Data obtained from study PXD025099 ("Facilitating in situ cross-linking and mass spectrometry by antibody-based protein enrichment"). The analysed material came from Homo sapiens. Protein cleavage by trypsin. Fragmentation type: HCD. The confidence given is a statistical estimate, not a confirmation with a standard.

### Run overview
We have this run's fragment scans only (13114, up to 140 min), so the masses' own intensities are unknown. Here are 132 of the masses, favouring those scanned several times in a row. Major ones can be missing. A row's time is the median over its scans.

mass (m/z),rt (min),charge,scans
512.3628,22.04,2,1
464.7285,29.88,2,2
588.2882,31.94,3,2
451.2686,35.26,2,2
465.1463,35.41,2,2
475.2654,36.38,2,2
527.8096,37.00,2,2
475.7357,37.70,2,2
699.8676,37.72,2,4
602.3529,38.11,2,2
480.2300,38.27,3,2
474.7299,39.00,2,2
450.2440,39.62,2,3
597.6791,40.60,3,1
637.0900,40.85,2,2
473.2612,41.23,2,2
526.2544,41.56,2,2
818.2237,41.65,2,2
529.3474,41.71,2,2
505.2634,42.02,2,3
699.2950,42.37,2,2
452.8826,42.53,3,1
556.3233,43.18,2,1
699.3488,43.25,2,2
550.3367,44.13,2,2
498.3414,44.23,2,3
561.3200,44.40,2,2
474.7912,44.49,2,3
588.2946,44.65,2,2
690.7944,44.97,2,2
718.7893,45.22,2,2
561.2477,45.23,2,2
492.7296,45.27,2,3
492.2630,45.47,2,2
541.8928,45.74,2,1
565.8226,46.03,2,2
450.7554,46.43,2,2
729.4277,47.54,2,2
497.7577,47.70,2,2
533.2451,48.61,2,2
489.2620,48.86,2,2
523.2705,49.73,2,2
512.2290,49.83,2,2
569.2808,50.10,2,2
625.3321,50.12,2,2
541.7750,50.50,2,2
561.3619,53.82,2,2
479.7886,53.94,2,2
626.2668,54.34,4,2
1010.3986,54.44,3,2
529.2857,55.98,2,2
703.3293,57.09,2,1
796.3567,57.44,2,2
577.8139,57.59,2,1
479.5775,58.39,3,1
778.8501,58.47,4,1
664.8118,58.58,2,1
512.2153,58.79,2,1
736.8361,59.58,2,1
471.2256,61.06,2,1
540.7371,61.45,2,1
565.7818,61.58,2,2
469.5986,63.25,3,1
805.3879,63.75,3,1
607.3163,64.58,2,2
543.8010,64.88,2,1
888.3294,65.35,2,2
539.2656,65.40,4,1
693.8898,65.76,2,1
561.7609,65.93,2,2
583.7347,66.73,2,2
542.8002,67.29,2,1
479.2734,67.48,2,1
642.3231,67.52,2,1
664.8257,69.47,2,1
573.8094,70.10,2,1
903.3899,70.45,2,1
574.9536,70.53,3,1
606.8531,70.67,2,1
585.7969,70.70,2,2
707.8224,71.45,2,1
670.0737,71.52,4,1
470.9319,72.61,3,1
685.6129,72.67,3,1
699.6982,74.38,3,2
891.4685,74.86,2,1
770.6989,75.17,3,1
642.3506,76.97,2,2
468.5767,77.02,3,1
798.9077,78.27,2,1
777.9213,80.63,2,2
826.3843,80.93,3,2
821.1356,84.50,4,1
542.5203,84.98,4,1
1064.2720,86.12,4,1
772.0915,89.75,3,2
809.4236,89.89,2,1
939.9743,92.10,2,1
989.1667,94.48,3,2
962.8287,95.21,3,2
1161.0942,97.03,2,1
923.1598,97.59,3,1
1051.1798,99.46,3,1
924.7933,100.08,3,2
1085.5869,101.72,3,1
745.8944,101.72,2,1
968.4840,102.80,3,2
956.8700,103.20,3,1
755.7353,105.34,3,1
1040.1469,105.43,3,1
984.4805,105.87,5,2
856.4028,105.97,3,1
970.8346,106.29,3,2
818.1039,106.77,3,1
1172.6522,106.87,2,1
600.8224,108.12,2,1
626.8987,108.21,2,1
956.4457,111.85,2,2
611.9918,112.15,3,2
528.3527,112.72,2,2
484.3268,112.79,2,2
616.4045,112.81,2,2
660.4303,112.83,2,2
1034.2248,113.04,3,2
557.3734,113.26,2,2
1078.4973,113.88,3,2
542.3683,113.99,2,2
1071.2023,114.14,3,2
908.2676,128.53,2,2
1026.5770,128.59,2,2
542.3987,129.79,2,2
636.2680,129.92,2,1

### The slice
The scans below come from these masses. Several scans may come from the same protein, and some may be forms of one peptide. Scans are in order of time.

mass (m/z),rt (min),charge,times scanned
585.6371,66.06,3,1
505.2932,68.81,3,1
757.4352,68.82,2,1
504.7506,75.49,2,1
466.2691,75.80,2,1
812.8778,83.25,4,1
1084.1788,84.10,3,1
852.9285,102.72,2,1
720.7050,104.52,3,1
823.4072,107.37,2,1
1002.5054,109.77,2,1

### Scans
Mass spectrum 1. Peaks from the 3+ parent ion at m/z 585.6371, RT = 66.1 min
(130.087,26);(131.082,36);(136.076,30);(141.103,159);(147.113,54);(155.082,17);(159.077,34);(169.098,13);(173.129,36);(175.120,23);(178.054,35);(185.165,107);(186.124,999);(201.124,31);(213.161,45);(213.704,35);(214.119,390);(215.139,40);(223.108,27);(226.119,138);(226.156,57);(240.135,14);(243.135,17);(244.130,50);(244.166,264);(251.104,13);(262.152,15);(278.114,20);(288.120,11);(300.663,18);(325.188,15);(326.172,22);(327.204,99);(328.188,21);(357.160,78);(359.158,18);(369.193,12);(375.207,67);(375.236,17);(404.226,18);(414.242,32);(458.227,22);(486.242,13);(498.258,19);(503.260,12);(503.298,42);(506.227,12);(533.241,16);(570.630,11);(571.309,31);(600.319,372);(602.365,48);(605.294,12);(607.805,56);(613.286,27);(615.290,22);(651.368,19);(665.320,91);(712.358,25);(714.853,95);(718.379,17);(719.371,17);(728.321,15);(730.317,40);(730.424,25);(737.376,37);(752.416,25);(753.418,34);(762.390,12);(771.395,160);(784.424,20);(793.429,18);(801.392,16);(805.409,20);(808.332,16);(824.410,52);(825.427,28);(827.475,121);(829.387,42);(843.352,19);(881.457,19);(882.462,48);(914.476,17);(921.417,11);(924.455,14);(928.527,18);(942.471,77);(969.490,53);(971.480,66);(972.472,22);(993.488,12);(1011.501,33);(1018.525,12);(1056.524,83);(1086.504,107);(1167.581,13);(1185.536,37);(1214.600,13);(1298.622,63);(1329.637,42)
Top hit: [+57.0215]-GVIVDKDFSHPQMPK (likely)
Source protein: T-complex protein 1 subunit epsilon (CCT5, P48643), if the peptide is right
Annotated peaks:
  130.09 y1-17
  147.11 y1
  185.17 int(VI-28)
  186.12 a2
  213.16 int(VI)
  214.12 b2
  226.12 int(PQ)
  226.16 y2-18
  244.13 int(DK)
  244.17 y2
  300.66 y5^2
  327.20 b3
  328.19 int(IVD)
  357.16 int(PQM)
  359.16 int(DKD)
  369.19 y6^2
  375.21 y3
  458.23 int(VDKD)
  486.24 y8^2
  506.23 int(DKDF)
  600.32 y5
  607.81 y10^2
  665.32 y11^2
  714.85 y12^2
  737.38 y6
  762.39 y13-18^2
  771.40 y13^2
  784.42 b7
  824.41 y7
  971.48 y8
  1018.53 b9
  1086.50 y9
  1214.60 y10
  1329.64 y11

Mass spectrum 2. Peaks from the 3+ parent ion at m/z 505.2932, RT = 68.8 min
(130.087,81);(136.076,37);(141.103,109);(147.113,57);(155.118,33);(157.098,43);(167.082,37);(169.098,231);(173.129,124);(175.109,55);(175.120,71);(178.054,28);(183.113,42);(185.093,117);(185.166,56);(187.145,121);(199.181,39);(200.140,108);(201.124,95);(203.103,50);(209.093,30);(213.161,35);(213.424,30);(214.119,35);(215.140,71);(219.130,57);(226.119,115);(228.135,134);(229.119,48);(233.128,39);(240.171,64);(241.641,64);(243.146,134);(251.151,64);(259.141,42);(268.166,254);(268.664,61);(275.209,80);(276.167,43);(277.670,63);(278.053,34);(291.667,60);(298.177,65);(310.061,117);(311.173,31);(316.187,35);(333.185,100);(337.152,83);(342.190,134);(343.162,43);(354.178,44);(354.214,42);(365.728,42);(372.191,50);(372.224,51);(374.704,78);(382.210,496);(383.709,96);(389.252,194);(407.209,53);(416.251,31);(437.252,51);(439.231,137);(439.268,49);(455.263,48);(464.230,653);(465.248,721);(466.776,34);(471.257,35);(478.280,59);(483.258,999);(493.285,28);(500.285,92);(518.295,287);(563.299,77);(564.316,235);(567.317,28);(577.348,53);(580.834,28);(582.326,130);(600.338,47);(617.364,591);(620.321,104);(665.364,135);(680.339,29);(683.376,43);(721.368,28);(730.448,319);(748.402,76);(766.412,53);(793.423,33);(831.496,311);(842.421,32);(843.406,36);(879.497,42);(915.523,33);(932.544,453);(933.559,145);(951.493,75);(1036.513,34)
Top hit: ENPLKTSLELITR (likely) or ENPLKTSLLEITR (unlikely) or ENPKLTSLELITR (unlikely)
Source protein: Probable ubiquitin carboxyl-terminal hydrolase MINDY-4 (MINDY4, Q4G0A6), if the peptide is right
Annotated peaks (top candidate):
  175.12 y1
  259.14 y2-17
  276.17 y2
  291.67 b5^2
  333.19 b6-18^2
  342.19 b6^2
  372.22 y3-17
  389.25 y3
  416.25 y7^2
  466.78 y8^2
  564.32 b5-18
  582.33 b5
  665.36 b6-18
  683.38 b6
  831.50 y7
  915.52 y8-17
  932.54 y8

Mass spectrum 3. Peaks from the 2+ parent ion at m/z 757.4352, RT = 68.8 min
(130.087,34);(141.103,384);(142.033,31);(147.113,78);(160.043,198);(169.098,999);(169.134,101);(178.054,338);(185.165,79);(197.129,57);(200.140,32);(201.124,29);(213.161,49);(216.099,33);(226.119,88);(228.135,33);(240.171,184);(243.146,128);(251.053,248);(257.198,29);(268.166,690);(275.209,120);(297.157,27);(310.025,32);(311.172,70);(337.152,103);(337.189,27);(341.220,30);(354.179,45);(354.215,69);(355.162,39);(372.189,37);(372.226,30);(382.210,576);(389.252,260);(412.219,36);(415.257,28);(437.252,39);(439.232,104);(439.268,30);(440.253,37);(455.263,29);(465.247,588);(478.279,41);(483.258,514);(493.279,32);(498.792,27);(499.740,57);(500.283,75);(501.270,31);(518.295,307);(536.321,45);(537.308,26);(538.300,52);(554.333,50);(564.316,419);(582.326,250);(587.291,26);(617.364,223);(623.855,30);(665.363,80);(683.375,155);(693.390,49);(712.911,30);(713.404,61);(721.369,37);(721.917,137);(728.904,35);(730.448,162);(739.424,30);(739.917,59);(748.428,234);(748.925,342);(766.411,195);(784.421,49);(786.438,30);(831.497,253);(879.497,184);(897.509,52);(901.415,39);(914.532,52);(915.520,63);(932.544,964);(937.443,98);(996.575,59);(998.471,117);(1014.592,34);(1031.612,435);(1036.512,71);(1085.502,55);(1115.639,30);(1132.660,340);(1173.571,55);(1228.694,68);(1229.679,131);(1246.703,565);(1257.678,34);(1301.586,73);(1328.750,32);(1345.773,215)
Top hit: ENPLKTSLLEITR (likely)
Annotated peaks:
  216.10 a2
  372.23 y3-17
  389.25 y3
  415.26 int(TSLL)
  498.79 b9^2
  500.28 y4-18
  501.27 y4-17
  518.30 y4
  554.33 a5
  564.32 b5-18
  582.33 b5
  665.36 b6-18
  683.38 b6
  748.43 parent-18^2
  748.93 parent-17^2
  831.50 y7
  914.53 y8-18
  915.52 y8-17
  932.54 y8
  996.58 b9

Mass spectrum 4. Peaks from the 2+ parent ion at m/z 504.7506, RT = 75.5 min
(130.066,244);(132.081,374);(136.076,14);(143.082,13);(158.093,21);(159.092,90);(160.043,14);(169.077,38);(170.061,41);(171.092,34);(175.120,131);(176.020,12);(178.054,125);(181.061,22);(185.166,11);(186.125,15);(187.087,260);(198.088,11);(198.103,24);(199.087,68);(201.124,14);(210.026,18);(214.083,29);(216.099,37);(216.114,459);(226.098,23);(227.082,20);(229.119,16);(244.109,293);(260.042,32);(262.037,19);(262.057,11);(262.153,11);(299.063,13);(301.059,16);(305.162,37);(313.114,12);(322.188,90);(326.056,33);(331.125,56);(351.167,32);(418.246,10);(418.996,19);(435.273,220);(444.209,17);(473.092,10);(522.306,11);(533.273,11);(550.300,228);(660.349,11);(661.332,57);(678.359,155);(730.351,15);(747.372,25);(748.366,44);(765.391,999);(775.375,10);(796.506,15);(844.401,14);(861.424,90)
Top hit: GWSQDLFR (confident)
Source protein: NADH dehydrogenase [ubiquinone] 1 alpha subcomplex assembly factor 2 (NDUFAF2, Q8N183)
Annotated peaks:
  158.09 y1-17
  159.09 imm W
  175.12 y1
  198.09 int(SQ-18)
  201.12 int(DL-28)
  216.10 int(SQ)
  216.11 a2
  226.10 b2-18
  229.12 int(DL)
  244.11 b2
  305.16 y2-17
  313.11 int(SQD-18)
  322.19 y2
  331.13 int(SQD)
  418.25 y3-17
  435.27 y3
  444.21 int(SQDL)
  533.27 y4-17
  550.30 y4
  660.35 y5-18
  661.33 y5-17
  678.36 y5
  748.37 y6-17
  765.39 y6

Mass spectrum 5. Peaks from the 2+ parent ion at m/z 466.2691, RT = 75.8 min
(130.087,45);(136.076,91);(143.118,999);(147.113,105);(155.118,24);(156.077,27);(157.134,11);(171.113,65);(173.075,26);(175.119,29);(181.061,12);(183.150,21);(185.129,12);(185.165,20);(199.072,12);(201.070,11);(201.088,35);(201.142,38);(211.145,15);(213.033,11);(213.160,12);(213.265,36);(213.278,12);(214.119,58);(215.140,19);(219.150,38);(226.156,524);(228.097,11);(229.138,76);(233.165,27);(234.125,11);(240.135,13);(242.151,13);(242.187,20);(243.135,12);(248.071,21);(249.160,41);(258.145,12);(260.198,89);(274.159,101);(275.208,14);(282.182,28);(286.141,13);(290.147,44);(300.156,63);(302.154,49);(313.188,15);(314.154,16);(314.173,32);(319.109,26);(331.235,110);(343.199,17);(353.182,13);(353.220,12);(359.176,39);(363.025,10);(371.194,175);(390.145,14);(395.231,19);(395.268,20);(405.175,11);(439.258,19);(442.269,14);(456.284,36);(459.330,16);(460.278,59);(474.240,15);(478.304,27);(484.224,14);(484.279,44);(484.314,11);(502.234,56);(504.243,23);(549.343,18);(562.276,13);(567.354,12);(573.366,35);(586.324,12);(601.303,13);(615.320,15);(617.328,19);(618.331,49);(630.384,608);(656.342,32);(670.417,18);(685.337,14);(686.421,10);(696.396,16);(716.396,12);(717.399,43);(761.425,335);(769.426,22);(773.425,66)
Top hit: [+57.0215]-LMGLEALK (probable)
Source protein: T-complex protein 1 subunit epsilon (CCT5, P48643)
Annotated peaks:
  130.09 y1-17
  143.12 a1
  147.11 y1
  157.13 int(AL-28)
  171.11 b1
  185.13 int(AL)
  201.09 int(EA)
  215.14 int(LE-28)
  242.19 y2-18
  243.14 int(LE)
  260.20 y2
  274.16 a2
  300.16 int(GLE)
  302.15 b2
  314.17 int(LEA)
  331.24 y3
  359.18 b3
  371.19 int(GLEA)
  442.27 y4-18
  460.28 y4
  573.37 y5
  601.30 b5
  630.38 y6
  761.43 y7

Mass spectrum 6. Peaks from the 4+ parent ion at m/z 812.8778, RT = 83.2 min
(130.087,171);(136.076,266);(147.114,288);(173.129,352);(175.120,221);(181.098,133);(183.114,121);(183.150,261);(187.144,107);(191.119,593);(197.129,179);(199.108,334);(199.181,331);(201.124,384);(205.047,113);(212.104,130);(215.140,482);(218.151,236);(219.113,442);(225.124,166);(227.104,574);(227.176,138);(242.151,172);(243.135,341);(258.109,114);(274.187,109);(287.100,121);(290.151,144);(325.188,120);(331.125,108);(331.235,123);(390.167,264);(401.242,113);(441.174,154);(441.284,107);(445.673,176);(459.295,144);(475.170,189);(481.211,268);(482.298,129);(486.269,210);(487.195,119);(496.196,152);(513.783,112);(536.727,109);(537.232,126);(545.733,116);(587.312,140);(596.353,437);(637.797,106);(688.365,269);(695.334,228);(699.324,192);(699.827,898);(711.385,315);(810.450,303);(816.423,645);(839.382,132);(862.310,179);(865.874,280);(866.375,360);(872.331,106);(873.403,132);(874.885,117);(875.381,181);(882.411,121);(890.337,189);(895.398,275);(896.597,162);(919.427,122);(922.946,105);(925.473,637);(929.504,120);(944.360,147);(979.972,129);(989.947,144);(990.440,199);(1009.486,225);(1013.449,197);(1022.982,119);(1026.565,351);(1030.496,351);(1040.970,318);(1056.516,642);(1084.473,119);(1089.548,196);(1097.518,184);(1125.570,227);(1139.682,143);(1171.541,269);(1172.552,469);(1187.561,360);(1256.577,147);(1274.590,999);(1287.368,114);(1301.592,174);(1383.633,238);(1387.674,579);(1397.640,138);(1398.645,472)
Top hit: M[+15.9949]MVD[-18.0106]KDGDVTVTNDGATILSMMDVDHQIAK (possible) or M[+15.9949]MVDKD[-18.0106]GDVTVTNDGATILSMMDVDHQIAK (unlikely) or M[+15.9949]MVDKDGD[-18.0106]VTVTNDGATILSMMDVDHQIAK (unlikely) or MM[+15.9949]VD[-18.0106]KDGDVTVTNDGATILSMMDVDHQIAK (unlikely)
Source protein: T-complex protein 1 subunit epsilon (CCT5, P48643)
Annotated peaks (top candidate):
  130.09 y1-17
  147.11 y1
  201.12 y2-17
  218.15 y2
  287.10 int(NDG)
  325.19 int(VD[-18.0106]K)
  331.13 int(TND)
  331.24 y3
  401.24 int(VTVT)
  441.28 y4-18
  445.67 b8^2
  459.30 y4
  475.17 b4
  536.73 b10-18^2
  537.23 b10-18^2 13C
  545.73 b10^2
  596.35 y5
  637.80 y11^2
  711.39 y6
  810.45 y7
  865.87 b17-18^2
  866.38 b17-17^2
  872.33 b8-18
  874.89 b17^2
  875.38 b17^2 13C
  890.34 b8
  922.95 y17^2
  925.47 y8
  979.97 y18^2
  1030.50 y19^2
  1056.52 y9
  1187.56 y10
  1256.58 y11-18
  1274.59 y11
  1387.67 y12

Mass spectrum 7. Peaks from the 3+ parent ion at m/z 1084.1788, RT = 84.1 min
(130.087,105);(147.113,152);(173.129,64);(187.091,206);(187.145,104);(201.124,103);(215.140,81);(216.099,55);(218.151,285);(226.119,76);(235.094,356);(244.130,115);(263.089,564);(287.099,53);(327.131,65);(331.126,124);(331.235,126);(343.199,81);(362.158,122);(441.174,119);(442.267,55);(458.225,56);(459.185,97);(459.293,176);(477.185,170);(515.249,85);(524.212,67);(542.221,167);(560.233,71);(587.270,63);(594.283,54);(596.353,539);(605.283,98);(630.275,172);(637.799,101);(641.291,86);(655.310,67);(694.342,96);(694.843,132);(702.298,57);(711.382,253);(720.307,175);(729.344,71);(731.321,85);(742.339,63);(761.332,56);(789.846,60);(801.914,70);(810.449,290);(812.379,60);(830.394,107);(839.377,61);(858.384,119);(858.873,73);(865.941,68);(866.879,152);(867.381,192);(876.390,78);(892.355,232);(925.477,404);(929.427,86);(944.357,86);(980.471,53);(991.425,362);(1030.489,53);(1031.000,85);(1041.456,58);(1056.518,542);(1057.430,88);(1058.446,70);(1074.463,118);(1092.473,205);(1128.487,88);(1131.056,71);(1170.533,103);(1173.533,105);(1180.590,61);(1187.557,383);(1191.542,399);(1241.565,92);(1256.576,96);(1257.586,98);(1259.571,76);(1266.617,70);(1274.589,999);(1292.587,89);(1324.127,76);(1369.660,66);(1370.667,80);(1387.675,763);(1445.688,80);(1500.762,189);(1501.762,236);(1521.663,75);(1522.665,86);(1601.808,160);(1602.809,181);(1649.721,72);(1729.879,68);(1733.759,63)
Top hit: MMVDKDGDVTVTNDGATILSMMDVDHQIAK (confident)
Source protein: T-complex protein 1 subunit epsilon (CCT5, P48643)
Annotated peaks:
  130.09 y1-17
  147.11 y1
  187.15 int(TI-28)
  201.12 y2-17
  215.14 int(TI)
  216.10 int(TN)
  218.15 y2
  235.09 a2
  244.13 int(DK)
  263.09 b2
  287.10 int(NDG)
  331.13 int(TND)
  331.24 y3
  343.20 int(VDK)
  362.16 b3
  442.27 y4-17
  458.23 int(VDKD)
  459.29 y4
  477.19 b4
  587.27 b5-18
  594.28 y10^2
  596.35 y5
  605.28 b5
  637.80 y11^2
  694.34 y12^2
  694.84 y12^2 13C
  702.30 b6-18
  711.38 y6
  720.31 b6
  761.33 b14^2
  789.85 b15^2
  810.45 y7
  866.88 b17-18^2
  867.38 b17-17^2
  892.36 b8
  925.48 y8
  991.43 b9
  1030.49 y19^2
  1056.52 y9
  1074.46 b10-18
  1092.47 b10
  1170.53 y10-17
  1173.53 b11-18
  1187.56 y10
  1191.54 b11
  1256.58 y11-18
  1257.59 y11-18 13C
  1274.59 y11
  1292.59 b12
  1369.66 y12-18
  1370.67 y12-18 13C
  1387.68 y12
  1500.76 y13
  1501.76 y13 13C
  1521.66 b14
  1522.67 b14 13C
  1601.81 y14
  1602.81 y14 13C
  1649.72 b16
  1729.88 y16

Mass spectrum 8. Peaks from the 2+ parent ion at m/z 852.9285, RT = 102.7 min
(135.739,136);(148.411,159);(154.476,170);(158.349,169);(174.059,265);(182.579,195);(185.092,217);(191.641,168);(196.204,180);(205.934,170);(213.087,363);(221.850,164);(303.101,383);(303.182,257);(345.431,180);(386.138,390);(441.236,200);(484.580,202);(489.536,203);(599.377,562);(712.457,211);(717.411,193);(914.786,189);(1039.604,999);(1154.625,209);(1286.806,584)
Top hit: [+42.0106]-METFDPTELPELLK (probable)
Source protein: DNA primase small subunit (PRIM1, P49642)
Annotated peaks:
  174.06 b1
  185.09 int(DP-28)
  213.09 int(DP)
  303.10 b2
  386.14 b3-18
  441.24 int(PTEL)
  599.38 y5
  712.46 y6
  1039.60 y9
  1154.63 y10

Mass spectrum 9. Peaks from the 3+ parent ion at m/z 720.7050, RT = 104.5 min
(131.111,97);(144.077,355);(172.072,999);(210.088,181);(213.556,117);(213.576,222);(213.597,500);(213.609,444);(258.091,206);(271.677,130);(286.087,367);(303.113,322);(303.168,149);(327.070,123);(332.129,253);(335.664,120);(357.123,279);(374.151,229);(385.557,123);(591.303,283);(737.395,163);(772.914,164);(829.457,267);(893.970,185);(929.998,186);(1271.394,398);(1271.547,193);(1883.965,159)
Top hit: [+43.0058]-QMAEIAVNAVLTVADMERR (possible)
Source protein: T-complex protein 1 subunit epsilon (CCT5, P48643), if the peptide is right
Annotated peaks:
  144.08 a1
  172.07 b1
  286.09 b2-17
  303.11 b2
  332.13 int(MAE)
  357.12 b3-17
  374.15 b3
  591.30 y4
  737.40 y13^2
  772.91 y14^2
  829.46 y15^2
  893.97 y16^2

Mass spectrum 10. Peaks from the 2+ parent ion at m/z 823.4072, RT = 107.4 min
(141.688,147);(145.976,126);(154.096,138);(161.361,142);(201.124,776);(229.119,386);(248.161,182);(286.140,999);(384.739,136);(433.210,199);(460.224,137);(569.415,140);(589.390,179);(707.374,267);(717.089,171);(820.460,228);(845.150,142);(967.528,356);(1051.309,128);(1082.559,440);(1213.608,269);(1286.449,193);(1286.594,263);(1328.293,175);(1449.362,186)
Top hit: DLGFMDFIC[+57.0215]SLVTK (confident)
Source protein: HEAT repeat-containing protein 1 (HEATR1, Q9H583)
Annotated peaks:
  201.12 a2
  229.12 b2
  248.16 y2
  286.14 b3
  433.21 b4
  460.22 int(C[+57.0215]SLV)
  707.37 y6
  820.46 y7
  967.53 y8
  1082.56 y9
  1213.61 y10

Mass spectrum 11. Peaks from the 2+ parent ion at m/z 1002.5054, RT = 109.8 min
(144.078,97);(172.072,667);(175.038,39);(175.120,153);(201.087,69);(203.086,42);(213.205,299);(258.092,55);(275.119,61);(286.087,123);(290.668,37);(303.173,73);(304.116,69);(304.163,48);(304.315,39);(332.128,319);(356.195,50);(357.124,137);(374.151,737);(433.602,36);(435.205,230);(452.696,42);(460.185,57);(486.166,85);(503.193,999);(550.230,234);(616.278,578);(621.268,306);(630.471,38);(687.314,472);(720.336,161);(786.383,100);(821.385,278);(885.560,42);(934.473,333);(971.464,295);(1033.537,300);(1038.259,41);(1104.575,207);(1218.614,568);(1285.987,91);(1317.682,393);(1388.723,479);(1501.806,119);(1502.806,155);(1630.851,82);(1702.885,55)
Top hit: [+43.0058]-QMAEIAVNAVLTVADMER (probable)
Source protein: T-complex protein 1 subunit epsilon (CCT5, P48643)
Annotated peaks:
  144.08 a1
  172.07 b1
  175.12 y1
  201.09 int(AE)
  203.09 int(MA)
  275.12 a2
  286.09 b2-17
  304.16 y2
  332.13 int(MAE)
  356.20 int(AVNA)
  357.12 b3-17
  374.15 b3
  435.21 y3
  486.17 b4-17
  503.19 b4
  550.23 y4
  616.28 b5
  621.27 y5
  687.31 b6
  720.34 y6
  786.38 b7
  821.39 y7
  934.47 y8
  971.46 b9
  1033.54 y9
  1104.58 y10
  1218.61 y11
  1317.68 y12
  1388.72 y13
  1501.81 y14
  1502.81 y14 13C
  1630.85 y15

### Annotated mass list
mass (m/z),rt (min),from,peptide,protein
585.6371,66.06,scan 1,[+57.0215]-GVIVDKDFSHPQMPK (uncertain),"CCT5, if the peptide is right"
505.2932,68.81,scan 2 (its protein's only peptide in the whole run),ENPLKTSLELITR (uncertain),"MINDY4, if the peptide is right (rests on one peptide)"
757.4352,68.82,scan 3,ENPLKTSLLEITR (uncertain),-
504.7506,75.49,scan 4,GWSQDLFR,NDUFAF2
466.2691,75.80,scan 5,[+57.0215]-LMGLEALK,CCT5
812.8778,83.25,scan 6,M[+15.9949]MVD[-18.0106]KDGDVTVTNDGATILSMMDVDHQIAK (site uncertain),CCT5
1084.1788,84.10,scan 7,MMVDKDGDVTVTNDGATILSMMDVDHQIAK,CCT5
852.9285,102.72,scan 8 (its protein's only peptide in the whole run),[+42.0106]-METFDPTELPELLK,PRIM1 (rests on one peptide)
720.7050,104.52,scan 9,[+43.0058]-QMAEIAVNAVLTVADMERR (only a guess),"CCT5, if the peptide is right"
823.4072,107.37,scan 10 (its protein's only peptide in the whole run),DLGFMDFIC[+57.0215]SLVTK,HEATR1 (rests on one peptide)
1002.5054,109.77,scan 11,[+43.0058]-QMAEIAVNAVLTVADMER,CCT5

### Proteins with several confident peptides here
- Scans 5, 6, 7 and 11: 3 peptides of T-complex protein 1 subunit epsilon (CCT5, P48643). These scans cover residues 28-35, 60-89 and 184-201 of its 541 residues. Scans 1 and 9 may belong here too.